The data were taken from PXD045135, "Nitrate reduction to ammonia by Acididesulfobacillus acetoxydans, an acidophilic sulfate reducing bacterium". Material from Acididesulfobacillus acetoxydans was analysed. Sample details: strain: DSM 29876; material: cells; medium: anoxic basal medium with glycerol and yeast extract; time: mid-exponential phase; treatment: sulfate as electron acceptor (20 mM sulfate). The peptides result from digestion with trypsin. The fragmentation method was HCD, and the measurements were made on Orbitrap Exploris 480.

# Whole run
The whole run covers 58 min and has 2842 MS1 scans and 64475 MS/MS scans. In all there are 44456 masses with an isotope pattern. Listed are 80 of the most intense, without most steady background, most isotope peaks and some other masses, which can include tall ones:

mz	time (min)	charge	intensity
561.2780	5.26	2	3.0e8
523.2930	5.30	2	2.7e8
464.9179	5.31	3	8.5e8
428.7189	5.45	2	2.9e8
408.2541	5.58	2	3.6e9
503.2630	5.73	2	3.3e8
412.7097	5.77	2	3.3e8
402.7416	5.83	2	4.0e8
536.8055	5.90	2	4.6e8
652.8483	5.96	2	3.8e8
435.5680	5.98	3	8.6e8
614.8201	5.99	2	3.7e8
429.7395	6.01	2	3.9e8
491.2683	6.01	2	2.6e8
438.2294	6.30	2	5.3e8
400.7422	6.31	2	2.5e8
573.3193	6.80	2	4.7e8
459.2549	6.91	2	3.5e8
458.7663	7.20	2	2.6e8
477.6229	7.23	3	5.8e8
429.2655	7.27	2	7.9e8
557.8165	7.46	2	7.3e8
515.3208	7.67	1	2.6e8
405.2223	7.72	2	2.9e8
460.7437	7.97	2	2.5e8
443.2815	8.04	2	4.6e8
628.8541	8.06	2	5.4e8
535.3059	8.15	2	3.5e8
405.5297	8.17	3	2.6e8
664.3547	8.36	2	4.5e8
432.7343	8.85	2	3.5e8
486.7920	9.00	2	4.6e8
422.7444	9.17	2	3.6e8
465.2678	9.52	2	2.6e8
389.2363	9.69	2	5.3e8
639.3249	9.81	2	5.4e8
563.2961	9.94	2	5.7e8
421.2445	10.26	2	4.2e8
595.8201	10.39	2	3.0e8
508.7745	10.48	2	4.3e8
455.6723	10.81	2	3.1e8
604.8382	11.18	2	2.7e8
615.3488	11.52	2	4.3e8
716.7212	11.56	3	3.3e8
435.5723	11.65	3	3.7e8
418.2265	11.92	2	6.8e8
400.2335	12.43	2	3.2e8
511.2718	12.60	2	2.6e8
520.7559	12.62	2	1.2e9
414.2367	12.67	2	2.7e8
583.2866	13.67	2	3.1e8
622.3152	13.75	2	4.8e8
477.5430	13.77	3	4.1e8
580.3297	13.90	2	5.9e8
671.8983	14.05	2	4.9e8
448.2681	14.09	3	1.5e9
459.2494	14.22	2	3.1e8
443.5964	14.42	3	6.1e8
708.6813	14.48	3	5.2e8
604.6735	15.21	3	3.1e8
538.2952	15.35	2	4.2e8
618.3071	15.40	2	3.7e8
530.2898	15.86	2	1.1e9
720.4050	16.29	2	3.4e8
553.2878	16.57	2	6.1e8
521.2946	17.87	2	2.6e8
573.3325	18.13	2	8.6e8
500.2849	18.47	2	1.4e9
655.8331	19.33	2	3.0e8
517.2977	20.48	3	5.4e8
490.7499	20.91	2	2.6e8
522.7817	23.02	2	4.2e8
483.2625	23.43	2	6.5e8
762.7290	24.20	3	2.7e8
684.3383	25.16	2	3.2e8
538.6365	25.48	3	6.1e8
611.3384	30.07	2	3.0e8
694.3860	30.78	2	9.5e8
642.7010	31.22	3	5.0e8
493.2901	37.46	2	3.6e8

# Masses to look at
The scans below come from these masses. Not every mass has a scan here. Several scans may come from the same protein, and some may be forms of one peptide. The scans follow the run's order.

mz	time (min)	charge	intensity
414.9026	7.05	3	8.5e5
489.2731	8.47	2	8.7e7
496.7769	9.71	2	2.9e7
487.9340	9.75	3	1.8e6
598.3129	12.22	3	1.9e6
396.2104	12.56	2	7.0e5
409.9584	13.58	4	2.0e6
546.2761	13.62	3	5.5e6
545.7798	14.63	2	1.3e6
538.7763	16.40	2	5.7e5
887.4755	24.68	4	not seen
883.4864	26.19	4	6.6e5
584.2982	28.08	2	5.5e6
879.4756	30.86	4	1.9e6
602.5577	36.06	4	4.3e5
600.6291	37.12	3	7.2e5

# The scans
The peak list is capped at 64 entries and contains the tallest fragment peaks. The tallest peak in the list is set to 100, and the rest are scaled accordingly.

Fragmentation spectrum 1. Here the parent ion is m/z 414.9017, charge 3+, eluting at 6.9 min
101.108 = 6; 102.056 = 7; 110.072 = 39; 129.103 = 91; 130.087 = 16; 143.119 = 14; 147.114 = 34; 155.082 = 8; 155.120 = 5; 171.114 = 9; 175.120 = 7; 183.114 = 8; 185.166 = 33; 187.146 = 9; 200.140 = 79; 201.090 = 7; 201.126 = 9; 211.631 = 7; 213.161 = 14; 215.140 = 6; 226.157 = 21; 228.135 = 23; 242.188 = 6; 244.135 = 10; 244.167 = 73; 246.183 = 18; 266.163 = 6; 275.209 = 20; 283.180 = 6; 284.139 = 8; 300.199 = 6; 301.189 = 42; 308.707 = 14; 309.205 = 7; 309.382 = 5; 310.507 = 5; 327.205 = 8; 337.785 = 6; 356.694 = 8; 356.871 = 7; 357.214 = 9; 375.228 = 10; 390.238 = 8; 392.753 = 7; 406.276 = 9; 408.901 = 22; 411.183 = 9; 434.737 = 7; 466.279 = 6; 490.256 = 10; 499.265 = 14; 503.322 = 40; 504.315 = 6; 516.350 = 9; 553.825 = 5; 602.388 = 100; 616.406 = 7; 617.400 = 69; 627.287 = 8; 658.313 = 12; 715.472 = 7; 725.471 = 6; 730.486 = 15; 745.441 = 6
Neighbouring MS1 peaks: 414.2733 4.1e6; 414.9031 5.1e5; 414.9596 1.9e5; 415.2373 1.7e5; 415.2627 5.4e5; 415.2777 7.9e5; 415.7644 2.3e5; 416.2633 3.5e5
Fragment assignments: 147.114 y1+ +K, 246.183 y2+ +V, 375.228 y3+ +E, 503.322 y4+ +K, 616.406 y5+ +I, 308.707 y5++, 745.441 y6+ +E, 266.163 b2+ +HK, 627.287 b5+ +TME, 434.737 b7++ +IK, 499.265 b8++ +E, 129.103 y1-H2O+, 130.087 y1-NH3+, 357.214 y3-H2O+, 300.199 y5-NH3++, 490.256 b8-H2O++, 408.901 precursor-H2O+++, 101.108 imm K, 102.056 imm E, 110.072 imm H
First choice: HKTMEIKEVK (confidence 99%)
Protein: Translation initiation factor IF-3 (infC, A0A8S0XAJ7)

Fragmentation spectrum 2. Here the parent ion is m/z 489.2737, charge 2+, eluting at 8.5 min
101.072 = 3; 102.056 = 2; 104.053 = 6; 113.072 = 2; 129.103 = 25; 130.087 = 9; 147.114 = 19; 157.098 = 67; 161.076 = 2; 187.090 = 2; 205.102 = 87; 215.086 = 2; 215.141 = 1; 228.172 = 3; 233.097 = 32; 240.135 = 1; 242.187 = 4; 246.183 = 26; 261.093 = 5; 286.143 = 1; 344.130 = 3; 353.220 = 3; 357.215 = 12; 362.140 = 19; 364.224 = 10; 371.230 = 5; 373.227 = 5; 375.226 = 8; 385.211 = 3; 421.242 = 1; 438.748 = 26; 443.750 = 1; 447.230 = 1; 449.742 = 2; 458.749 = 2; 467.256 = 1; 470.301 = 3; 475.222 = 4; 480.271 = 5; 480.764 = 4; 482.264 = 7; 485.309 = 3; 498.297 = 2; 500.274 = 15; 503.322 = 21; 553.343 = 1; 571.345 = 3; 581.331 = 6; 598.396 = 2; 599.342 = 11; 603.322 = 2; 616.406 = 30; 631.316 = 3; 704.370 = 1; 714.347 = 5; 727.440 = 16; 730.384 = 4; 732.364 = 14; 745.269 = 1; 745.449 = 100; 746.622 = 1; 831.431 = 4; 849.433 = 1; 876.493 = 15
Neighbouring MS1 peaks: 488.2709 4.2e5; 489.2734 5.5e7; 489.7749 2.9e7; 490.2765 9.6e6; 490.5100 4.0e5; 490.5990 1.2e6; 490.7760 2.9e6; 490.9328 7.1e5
Against scan 1, this peptide measures about 265.15 Da lighter. The peaks in common include scan 1's y1+, y2+, y3+, y4+, y5+ and y6+. Moved by the same mass: scan 1's b5+ to 362.140 (b3+ here).
Fragment assignments: 147.114 y1+ +K, 246.183 y2+ +V, 375.226 y3+ +E, 503.322 y4+ +K, 616.406 y5+ +I, 745.449 y6+ +E, 373.227 y6++, 876.493 y7+ +M, 438.748 y7++, 233.097 b2+ +TM, 362.140 b3+ +E, 475.222 b4+ +I, 603.322 b5+ +K, 732.364 b6+ +E, 831.431 b7+ +V, 129.103 y1-H2O+, 130.087 y1-NH3+, 228.172 y2-H2O+, 357.215 y3-H2O+, 485.309 y4-H2O+, 598.396 y5-H2O+, 727.440 y6-H2O+, 364.224 y6-H2O++, 215.086 b2-H2O+, 344.130 b3-H2O+, 714.347 b6-H2O+, 205.102 a2+, 447.230 a4+, 704.370 a6+, 480.271 precursor-H2O++, 480.764 precursor-NH3++, 242.187 internal IK, 261.093 internal ME, 353.220 internal EIK-H2O, 371.230 internal EIK, 470.301 internal IKEV, 500.274 internal EIKE, 102.056 imm E, 104.053 imm M
First choice: TMEIKEVK (confidence 99%)
Protein: Translation initiation factor IF-3 (infC, A0A8S0XAJ7)

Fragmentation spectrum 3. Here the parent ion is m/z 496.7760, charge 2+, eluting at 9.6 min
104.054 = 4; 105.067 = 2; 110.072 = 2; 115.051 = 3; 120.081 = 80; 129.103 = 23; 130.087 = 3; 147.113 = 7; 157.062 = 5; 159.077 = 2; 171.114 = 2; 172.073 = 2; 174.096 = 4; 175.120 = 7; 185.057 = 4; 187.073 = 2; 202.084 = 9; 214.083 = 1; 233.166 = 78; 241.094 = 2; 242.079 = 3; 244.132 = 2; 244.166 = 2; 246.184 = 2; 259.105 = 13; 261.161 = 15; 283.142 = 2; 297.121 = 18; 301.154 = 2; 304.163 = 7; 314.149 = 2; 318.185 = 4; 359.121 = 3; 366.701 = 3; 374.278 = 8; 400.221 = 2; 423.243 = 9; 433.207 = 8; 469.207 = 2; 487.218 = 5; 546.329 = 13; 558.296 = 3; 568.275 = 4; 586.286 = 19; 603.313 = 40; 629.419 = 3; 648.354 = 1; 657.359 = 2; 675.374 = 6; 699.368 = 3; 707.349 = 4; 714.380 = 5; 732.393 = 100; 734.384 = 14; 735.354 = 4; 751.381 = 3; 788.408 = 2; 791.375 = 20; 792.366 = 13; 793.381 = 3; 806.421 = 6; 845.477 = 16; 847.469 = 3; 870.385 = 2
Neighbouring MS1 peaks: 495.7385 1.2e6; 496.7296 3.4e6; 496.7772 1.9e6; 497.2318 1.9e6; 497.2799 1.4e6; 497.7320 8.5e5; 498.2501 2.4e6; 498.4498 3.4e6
Fragment assignments: 147.113 y1+ +K, 246.184 y2+ +V, 374.278 y3+ +K, 546.329 y5+ +GD, 675.374 y6+ +E, 732.393 y7+ +G, 366.701 y7++, 845.477 y8+ +L, 423.243 y8++, 261.161 b2+ +FL, 318.185 b3+ +G, 129.103 y1-H2O+, 130.087 y1-NH3+, 657.359 y6-H2O+, 714.380 y7-H2O+, 233.166 a2+, 159.077 internal GE-CO, 171.114 internal LG, 187.073 internal GE, 244.132 internal DK, 301.154 internal GDK, 359.121 internal GEGD, 400.221 internal GDKV, 120.081 imm F
First choice: FLGEGDKVK (confidence 99%)
Protein: Translation initiation factor IF-3 (infC, A0A8S0XAJ7)
Another precursor seems to contribute: SNGMGIEER, 2+, precursor 496.73. Ions: 175.120 y1+, 202.084 b2+, 259.105 b3+, 304.163 y2+, 433.207 y3+, 603.313 y5+, 791.375 y7+

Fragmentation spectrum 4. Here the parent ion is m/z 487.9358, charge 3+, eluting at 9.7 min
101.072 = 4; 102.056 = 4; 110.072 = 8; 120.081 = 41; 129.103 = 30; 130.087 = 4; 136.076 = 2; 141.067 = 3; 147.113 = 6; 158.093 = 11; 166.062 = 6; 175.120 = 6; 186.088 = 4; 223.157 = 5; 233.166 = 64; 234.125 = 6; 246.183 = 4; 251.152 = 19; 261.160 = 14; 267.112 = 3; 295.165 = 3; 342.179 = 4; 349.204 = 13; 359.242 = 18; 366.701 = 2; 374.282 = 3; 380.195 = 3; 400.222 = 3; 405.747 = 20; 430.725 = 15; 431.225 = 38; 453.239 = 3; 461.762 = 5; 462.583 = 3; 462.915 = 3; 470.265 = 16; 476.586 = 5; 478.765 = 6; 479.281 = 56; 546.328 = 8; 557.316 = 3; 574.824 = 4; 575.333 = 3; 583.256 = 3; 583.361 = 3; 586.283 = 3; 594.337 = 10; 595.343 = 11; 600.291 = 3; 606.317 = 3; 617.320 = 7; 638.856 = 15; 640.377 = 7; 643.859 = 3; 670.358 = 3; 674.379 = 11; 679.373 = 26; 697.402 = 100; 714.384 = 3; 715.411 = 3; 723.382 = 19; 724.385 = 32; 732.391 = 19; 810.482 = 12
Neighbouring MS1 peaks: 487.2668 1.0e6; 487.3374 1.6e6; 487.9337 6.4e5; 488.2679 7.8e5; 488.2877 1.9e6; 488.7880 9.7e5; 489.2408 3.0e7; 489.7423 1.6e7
Compared with scan 3, the neutral mass is about 469.25 Da heavier. Shared peaks include that scan's y1+, y2+, y3+, y5+, y7+ and y7++.
Fragment assignments: 147.113 y1+ +K, 246.183 y2+ +V, 374.282 y3+ +K, 546.328 y5+ +GD, 732.391 y7+ +GE, 366.701 y7++, 574.824 y10++ +RFL, 638.856 y11++ +Q, 674.379 y12++ +A, 186.088 b2+ +NA, 617.320 b5+ +QRF, 129.103 y1-H2O+, 130.087 y1-NH3+, 714.384 y7-H2O+, 600.291 b5-NH3+, 158.093 a2+, 101.072 imm Q, 102.056 imm E, 120.081 imm F
First choice: NAQRFLGEGDKVK (confidence 99%)
Protein: Translation initiation factor IF-3 (infC, A0A8S0XAJ7)

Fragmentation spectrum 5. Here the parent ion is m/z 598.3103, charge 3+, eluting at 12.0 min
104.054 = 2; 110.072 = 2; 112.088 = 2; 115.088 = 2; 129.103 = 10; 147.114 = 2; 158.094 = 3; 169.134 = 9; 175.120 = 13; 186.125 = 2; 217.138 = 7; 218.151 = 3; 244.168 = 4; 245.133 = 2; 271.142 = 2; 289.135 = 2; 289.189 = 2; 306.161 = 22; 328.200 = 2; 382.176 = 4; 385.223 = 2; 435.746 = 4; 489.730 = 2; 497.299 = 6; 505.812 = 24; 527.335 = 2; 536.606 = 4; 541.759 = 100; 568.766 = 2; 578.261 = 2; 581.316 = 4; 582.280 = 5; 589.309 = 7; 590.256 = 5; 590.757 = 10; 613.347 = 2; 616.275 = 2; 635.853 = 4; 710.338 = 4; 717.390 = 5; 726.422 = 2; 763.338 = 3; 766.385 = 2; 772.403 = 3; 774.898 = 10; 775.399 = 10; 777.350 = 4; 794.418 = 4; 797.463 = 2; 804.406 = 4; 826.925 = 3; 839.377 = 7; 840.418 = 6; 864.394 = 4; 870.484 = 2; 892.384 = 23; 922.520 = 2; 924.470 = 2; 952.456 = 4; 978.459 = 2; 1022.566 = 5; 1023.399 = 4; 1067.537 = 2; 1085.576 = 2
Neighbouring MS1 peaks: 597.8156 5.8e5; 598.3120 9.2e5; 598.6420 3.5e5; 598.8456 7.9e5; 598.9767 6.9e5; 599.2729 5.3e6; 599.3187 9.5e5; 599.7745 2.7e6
Fragment assignments: 175.120 y1+ +R, 794.418 y6+, 922.520 y7+ +K, 1085.576 y8+ +Y, 635.853 y10++ +GK, 717.390 y11++ +Y, 774.898 y12++ +D, 840.418 y13++ +M, 245.133 b2+ +LM, 710.338 b11++, 158.094 y1-NH3+, 613.347 y5-H2O+, 766.385 y12-NH3++, 217.138 a2+, 104.054 imm M, 112.088 imm R-NH3, 775.399 y12++ M+1
First choice: LMDYGKYKYEQAKR (confidence 99%)
Protein: Translation initiation factor IF-3 (infC, A0A8S0XAJ7)
Another precursor seems to contribute: DSREQFEMR, 2+, precursor 599.27. Ions: 306.161 y2+, 616.275 b5+, 763.338 b6+, 839.377 y6+, 892.384 b7+

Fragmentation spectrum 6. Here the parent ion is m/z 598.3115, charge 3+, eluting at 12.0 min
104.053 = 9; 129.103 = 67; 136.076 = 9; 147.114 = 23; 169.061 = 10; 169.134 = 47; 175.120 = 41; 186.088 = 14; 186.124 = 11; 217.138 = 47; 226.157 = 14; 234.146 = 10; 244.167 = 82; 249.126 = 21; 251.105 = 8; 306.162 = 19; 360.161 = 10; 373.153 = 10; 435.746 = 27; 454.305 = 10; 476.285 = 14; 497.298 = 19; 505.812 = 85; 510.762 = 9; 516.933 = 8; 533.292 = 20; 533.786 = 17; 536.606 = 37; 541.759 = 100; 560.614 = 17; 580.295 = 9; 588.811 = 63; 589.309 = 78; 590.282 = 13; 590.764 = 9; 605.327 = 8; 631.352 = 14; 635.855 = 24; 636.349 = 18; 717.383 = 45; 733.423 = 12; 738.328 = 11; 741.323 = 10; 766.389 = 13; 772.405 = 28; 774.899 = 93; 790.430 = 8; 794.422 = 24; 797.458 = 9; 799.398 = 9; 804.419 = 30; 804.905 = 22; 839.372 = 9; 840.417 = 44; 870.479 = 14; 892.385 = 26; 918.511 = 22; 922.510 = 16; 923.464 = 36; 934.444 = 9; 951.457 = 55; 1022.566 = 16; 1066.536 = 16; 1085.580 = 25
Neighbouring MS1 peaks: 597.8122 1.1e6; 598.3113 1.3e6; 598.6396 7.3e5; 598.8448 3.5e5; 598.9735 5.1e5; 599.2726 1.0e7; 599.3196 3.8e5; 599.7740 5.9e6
Same precursor as scan 5 and at about the same time. The peaks in common include that scan's y1+, y6+, y7+, y8+, y10++, y11++, y12++ and y13++.
Fragment assignments: 175.120 y1+ +R, 631.352 y5+, 794.422 y6+ +Y, 922.510 y7+ +K, 1085.580 y8+ +Y, 635.855 y10++ +GK, 717.383 y11++ +Y, 774.899 y12++ +D, 516.933 y12+++, 840.417 y13++ +M, 560.614 y13+++, 360.161 b3+ +LMD, 766.389 y12-NH3++, 217.138 a2+, 104.053 imm M, 136.076 imm Y
First choice: LMDYGKYKYEQAKR (confidence 99%)
Protein: Translation initiation factor IF-3 (infC, A0A8S0XAJ7)

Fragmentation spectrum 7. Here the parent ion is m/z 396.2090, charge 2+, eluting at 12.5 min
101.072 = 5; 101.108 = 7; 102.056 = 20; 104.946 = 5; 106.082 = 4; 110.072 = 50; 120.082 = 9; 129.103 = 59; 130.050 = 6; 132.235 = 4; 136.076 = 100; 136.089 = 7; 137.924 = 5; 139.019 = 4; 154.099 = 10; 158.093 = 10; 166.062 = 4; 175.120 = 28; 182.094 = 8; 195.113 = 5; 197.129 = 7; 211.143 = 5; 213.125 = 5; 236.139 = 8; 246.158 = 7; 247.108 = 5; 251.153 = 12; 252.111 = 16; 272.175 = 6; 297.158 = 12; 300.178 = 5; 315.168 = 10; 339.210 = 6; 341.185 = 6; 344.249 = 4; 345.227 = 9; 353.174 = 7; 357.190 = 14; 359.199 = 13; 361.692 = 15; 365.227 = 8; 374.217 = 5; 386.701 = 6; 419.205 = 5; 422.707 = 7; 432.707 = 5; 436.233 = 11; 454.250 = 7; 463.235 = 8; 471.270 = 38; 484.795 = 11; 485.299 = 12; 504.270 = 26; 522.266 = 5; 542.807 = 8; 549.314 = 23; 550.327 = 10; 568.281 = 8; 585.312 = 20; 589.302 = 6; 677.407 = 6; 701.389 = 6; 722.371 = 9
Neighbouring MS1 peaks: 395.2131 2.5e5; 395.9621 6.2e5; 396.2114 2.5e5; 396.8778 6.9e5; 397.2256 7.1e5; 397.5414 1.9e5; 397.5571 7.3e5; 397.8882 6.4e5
Fragment assignments: no assignments
First choice: no confident match

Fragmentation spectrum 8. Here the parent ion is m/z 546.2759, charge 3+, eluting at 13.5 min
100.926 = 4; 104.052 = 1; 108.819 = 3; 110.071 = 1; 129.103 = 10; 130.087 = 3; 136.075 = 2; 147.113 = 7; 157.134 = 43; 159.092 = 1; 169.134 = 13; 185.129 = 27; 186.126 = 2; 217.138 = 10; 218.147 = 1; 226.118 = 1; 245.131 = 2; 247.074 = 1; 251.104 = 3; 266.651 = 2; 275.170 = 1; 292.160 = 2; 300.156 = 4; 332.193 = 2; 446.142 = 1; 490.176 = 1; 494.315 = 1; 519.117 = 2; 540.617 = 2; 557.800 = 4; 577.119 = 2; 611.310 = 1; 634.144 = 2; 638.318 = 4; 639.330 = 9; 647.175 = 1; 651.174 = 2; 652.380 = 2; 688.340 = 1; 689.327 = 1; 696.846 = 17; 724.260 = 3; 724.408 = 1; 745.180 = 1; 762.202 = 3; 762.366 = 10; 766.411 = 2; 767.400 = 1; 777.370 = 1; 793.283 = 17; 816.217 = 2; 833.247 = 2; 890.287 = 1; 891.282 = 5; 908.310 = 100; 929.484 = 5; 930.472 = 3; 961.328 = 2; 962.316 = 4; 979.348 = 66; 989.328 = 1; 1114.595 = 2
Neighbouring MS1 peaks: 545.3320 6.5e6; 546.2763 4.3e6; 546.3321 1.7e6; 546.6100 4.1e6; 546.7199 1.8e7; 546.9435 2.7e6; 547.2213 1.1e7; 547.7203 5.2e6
Compared with scan 5, this peptide measures about 156.10 Da lighter. Recurring here: scan 5's b2+. Shifted by that mass, divided by the ion's charge: that scan's y6+ to 638.318 (y5+ here), y7+ to 766.411 (y6+ here), y8+ to 929.484 (y7+ here), y10++ to 557.800 (y9++ here), y11++ to 639.330 (y10++ here).
Fragment assignments: 147.113 y1+ +K, 638.318 y5+, 766.411 y6+ +K, 929.484 y7+ +Y, 1114.595 y9+ +GK, 557.800 y9++, 639.330 y10++ +Y, 696.846 y11++ +D, 762.366 y12++ +M, 245.131 b2+ +LM, 129.103 y1-H2O+, 130.087 y1-NH3+, 688.340 y11-NH3++, 217.138 a2+, 104.052 imm M, 136.075 imm Y
First choice: LMDYGKYKYEQAK (confidence 99%)
Protein: Translation initiation factor IF-3 (infC, A0A8S0XAJ7)

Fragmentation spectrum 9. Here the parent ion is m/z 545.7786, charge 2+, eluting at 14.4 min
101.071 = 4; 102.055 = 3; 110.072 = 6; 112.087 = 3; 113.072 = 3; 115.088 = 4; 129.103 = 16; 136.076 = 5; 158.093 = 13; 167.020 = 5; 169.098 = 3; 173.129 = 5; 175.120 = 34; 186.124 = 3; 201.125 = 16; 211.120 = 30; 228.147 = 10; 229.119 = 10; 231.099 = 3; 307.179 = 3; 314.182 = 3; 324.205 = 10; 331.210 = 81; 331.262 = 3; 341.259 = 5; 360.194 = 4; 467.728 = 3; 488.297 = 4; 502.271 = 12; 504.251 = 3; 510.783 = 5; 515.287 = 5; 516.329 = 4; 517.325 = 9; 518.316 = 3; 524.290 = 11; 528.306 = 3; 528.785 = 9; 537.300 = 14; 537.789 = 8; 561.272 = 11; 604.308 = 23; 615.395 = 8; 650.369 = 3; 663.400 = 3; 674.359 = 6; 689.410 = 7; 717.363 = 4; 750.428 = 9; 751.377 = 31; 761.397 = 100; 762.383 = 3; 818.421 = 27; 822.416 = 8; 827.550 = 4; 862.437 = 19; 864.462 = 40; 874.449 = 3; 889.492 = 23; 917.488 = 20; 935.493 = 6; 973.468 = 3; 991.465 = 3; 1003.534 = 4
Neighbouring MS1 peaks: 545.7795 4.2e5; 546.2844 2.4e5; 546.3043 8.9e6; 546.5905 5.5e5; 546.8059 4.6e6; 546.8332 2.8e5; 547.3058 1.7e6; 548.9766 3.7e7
Fragment assignments: 504.251 y4+, 561.272 y5+ +G, 674.359 y6+ +L, 862.437 y8+ +TS, 229.119 b2+ +VE, 129.103 y1-H2O+, 973.468 y9-H2O+, 201.125 a2+, 102.055 imm E
First choice: VETSLGPEMK (confidence 99%)
Protein: Carbamoyl phosphate synthase large chain (carB, A0A8S0X3P5)
Another precursor seems to contribute: ARLFGTDGVR, 2+, precursor 546.30. Ions: 175.120 y1+, 228.147 b2+, 331.210 y3+, 488.297 b4+, 604.308 y6+, 751.377 y7+, 761.397 b7+, 818.421 b8+, 864.462 y8+, 917.488 b9+

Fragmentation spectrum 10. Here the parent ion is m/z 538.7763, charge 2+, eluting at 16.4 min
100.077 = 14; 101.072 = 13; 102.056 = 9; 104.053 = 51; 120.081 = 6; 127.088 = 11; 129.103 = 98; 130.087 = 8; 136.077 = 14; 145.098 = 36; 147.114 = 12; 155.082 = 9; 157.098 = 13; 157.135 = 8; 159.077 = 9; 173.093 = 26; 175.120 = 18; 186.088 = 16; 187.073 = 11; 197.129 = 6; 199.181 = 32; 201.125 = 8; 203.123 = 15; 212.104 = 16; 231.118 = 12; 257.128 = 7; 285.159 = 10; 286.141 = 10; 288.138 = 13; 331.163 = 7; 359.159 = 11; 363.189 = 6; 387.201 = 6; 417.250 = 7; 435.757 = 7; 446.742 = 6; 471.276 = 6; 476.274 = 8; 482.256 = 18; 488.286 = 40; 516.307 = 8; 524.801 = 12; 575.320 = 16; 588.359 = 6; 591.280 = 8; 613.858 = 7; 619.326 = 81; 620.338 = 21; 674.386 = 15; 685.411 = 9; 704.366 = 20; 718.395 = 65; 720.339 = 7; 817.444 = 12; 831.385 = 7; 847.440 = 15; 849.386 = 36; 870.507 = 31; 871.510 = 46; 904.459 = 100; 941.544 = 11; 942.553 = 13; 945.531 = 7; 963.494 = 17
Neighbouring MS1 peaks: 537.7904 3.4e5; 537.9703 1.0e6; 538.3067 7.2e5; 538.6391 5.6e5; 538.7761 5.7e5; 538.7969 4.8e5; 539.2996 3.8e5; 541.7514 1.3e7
Fragment assignments: 175.120 y1+ +R, 417.250 y3+ +LE, 488.286 y4+ +A, 619.326 y5+ +M, 718.395 y6+ +V, 847.440 y7+ +E, 904.459 y8+ +G, 173.093 b2+ +AT, 359.159 b4+ +GE, 155.082 b2-H2O+, 212.104 b3-H2O+, 145.098 a2+, 331.163 a4+, 286.141 internal GEV, 102.056 imm E, 104.053 imm M
First choice: ATGEVMALER (confidence 99%)
Protein: Carbamoyl phosphate synthase large chain (carB, A0A8S0X3P5)
Another precursor seems to contribute: GVMVVGQAPVVGADGKK, 3+, precursor 537.97. Ions: 147.114 y1+, 157.098 b2+, 288.138 b3+, 575.320 y6+, 674.386 y7+, 870.507 y9+, 941.544 y10+

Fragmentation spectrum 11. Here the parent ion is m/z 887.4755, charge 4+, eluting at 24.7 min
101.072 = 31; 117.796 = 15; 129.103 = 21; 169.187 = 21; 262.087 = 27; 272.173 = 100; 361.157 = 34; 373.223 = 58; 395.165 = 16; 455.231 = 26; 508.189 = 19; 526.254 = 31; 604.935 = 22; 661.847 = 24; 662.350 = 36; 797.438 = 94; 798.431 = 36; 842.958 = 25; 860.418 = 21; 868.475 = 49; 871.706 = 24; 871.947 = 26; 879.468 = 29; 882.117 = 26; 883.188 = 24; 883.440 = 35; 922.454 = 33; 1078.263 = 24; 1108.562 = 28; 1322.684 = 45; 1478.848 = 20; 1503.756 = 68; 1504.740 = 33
Fragment assignments: 373.223 y3+ +PTR, 797.438 y7+, 868.475 y8+ +A, 1322.684 y12+, 661.847 y12++, 262.087 b2+ +NM(ox), 361.157 b3+ +V, 508.189 b4+ +M(ox), 455.231 internal QPTQ, 101.072 imm Q, 662.350 y12++ M+1
First choice: NM(ox)VM(ox)ILAAVKPQVQQVSQVQPTQQAPQAQPTR (confidence 60%); else none of these (confidence 40%)
Protein: Translation initiation factor IF-3 (infC, A0A8S0XAJ7), if the peptide is right

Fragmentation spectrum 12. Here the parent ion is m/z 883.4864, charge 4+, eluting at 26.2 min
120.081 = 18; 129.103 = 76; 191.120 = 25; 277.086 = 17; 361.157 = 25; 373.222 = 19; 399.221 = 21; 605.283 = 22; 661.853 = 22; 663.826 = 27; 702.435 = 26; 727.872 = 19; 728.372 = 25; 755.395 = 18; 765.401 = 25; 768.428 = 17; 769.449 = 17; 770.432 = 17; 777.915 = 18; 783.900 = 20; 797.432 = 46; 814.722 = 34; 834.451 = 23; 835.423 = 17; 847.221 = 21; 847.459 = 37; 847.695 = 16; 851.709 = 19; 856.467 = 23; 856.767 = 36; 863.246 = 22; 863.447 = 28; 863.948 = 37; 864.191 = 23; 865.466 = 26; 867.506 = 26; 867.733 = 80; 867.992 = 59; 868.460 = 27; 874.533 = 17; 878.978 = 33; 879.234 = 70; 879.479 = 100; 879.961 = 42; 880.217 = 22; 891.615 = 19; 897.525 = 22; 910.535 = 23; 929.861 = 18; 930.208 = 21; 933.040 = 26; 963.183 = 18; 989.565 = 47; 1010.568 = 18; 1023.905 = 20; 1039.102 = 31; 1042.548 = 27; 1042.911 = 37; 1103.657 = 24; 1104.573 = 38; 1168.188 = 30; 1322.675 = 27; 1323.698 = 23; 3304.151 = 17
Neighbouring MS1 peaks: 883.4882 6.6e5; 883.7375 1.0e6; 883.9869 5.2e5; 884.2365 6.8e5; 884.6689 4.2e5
Fragment assignments: 373.222 y3+ +PTR, 797.432 y7+, 399.221 y7++, 868.460 y8+ +A, 1322.675 y12+, 661.853 y12++, 361.157 b3+ +NM(ox)V, 605.283 b5+ +MI, 770.432 b14++, 834.451 b15++ +Q, 1323.698 b24-NH3++, 878.978 precursor-H2O++++, 879.234 precursor-NH3++++, 879.479 precursor-NH3++++ M+1
First choice: NM(ox)VMILAAVKPQVQQVSQVQPTQQAPQAQPTR (confidence 85%); else none of these (confidence 15%)
Protein: Translation initiation factor IF-3 (infC, A0A8S0XAJ7)

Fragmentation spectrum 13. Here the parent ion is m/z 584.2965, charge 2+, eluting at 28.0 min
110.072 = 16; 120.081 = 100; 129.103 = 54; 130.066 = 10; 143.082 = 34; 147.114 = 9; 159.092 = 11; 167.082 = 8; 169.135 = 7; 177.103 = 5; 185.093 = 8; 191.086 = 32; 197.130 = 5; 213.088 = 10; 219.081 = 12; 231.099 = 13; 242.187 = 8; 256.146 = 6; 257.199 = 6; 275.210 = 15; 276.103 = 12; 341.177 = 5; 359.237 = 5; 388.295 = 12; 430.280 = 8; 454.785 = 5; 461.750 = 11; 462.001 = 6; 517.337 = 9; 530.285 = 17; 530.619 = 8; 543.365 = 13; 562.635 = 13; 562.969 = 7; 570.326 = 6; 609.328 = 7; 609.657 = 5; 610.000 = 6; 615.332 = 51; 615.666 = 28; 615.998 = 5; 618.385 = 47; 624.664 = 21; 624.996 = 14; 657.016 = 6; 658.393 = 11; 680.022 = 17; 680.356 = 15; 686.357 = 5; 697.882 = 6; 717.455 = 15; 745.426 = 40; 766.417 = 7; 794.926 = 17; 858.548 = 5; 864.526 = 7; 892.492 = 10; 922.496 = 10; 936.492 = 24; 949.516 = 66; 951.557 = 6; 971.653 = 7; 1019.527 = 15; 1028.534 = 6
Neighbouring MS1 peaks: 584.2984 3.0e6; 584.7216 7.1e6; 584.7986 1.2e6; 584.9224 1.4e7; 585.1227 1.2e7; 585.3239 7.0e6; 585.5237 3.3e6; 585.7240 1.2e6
Fragment assignments: 430.280 y4+, 543.365 y5+ +L, 658.393 y6+ +D, 745.426 y7+ +S, 892.492 y8+ +F, 949.516 y9+ +G, 219.081 b2+ +SM, 276.103 b3+ +G, 191.086 a2+, 120.081 imm F
First choice: SMGFSDLAIAR (confidence 99%)
Protein: Carbamoyl phosphate synthase large chain (carB, A0A8S0X3P5)

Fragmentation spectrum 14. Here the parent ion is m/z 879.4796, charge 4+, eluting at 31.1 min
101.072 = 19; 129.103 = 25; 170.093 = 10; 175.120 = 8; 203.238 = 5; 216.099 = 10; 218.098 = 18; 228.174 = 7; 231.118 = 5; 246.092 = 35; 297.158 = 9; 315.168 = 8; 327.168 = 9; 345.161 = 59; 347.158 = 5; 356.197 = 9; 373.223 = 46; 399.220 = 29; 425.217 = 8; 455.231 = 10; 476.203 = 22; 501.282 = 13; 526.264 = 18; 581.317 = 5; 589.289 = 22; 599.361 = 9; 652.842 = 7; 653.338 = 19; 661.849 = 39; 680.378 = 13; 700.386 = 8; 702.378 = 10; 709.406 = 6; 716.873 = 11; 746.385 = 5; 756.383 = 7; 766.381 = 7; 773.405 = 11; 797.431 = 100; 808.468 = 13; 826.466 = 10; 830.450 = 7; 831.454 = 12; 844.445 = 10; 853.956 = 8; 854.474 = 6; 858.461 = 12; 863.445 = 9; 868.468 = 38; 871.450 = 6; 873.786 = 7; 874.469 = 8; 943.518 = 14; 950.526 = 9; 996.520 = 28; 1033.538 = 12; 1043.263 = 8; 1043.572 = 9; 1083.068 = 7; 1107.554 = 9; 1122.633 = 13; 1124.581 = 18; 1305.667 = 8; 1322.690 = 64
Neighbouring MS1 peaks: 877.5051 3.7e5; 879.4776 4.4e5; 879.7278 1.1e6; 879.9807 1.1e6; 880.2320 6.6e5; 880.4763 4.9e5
Against scan 12, this peptide measures about 16.03 Da lighter. Shared peaks include that scan's y3+, y7+, y7++, y8+, y12+ and y12++.
Fragment assignments: 175.120 y1+ +R, 373.223 y3+ +PT, 501.282 y4+ +Q, 700.386 y6+ +QA, 797.431 y7+ +P, 399.220 y7++, 868.468 y8+ +A, 996.520 y9+ +Q, 1124.581 y10+ +Q, 1322.690 y12+ +PT, 661.849 y12++, 246.092 b2+ +NM, 345.161 b3+ +V, 476.203 b4+ +M, 589.289 b5+ +I, 702.378 b6+ +L, 773.405 b7+ +A, 844.445 b8+ +A, 943.518 b9+ +V, 826.466 b15++, 356.197 y3-NH3+, 1107.554 y10-NH3+, 1305.667 y12-NH3+, 652.842 y12-H2O++, 653.338 y12-NH3++, 716.873 y13-H2O++, 756.383 b7-NH3+, 218.098 a2+, 216.099 internal SQ, 228.174 internal VK, 231.118 internal MV, 297.158 internal QAP, 315.168 internal QVS, 327.168 internal QPT, 425.217 internal QQAP, 455.231 internal QPTQ, 526.264 internal PTQQA, 680.378 internal PQVQQV, 101.072 imm Q
First choice: NMVMILAAVKPQVQQVSQVQPTQQAPQAQPTR (confidence 99%)
Protein: Translation initiation factor IF-3 (infC, A0A8S0XAJ7)

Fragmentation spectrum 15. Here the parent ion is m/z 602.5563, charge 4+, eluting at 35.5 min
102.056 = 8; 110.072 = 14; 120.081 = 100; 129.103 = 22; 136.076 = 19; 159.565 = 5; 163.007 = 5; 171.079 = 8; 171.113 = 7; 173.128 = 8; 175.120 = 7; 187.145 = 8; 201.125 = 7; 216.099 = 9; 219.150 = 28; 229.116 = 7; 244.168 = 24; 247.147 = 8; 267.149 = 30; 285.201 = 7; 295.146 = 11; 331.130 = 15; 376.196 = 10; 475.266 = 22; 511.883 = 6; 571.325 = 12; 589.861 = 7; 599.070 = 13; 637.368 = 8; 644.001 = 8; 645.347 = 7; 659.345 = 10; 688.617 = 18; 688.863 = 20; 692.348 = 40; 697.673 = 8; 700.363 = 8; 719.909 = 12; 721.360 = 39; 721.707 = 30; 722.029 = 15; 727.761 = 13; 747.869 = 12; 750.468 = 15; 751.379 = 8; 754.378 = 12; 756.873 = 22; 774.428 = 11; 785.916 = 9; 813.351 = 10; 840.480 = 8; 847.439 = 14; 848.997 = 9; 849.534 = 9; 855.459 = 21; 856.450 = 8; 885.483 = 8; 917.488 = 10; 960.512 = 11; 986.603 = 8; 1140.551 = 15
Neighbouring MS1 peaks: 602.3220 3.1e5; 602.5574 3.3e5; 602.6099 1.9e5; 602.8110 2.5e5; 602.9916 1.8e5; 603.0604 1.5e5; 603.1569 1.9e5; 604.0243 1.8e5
Fragment assignments: no assignments
First choice: unidentified

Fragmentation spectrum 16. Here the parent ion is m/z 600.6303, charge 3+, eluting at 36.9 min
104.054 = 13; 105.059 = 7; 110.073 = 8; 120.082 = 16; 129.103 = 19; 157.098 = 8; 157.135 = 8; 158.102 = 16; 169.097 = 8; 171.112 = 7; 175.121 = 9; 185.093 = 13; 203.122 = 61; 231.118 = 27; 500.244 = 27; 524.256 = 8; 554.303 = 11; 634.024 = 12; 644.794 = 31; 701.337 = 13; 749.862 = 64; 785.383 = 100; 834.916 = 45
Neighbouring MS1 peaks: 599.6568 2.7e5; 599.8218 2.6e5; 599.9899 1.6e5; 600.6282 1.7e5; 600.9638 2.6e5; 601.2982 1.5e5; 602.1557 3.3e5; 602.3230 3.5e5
Fragment assignments: no assignments
First choice: unknown

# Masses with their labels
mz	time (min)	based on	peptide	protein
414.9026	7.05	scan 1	HKTMEIKEVK	infC
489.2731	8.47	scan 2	TMEIKEVK	infC
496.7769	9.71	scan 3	FLGEGDKVK	infC
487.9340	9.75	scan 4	NAQRFLGEGDKVK	infC
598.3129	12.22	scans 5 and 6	LMDYGKYKYEQAKR	infC
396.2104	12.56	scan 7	unlabelled	-
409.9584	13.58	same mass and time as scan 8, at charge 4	LMDYGKYKYEQAK	infC
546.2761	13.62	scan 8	LMDYGKYKYEQAK	infC
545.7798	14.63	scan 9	VETSLGPEMK	carB
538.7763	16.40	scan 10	ATGEVMALER	carB
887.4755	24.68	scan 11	NM(ox)VM(ox)ILAAVKPQVQQVSQVQPTQQAPQAQPTR (uncertain)	infC, if the peptide is right
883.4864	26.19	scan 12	NM(ox)VMILAAVKPQVQQVSQVQPTQQAPQAQPTR	infC
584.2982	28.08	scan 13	SMGFSDLAIAR	carB
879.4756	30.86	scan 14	NMVMILAAVKPQVQQVSQVQPTQQAPQAQPTR	infC
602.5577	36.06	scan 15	unlabelled	-
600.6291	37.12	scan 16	unlabelled	-

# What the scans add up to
- Scans 1, 2, 3, 4, 5, 6, 8, 12 and 14: 7 peptides of Translation initiation factor IF-3 (infC, A0A8S0XAJ7). These scans cover residues 44-57, 65-74, 90-102 and 145-176 of its 188 residues. Scan 11 may belong here too.
- Scans 9, 10 and 13: 3 peptides of Carbamoyl phosphate synthase large chain (carB, A0A8S0X3P5). These scans cover residues 378-387, 487-497 and 896-905 of its 1065 residues.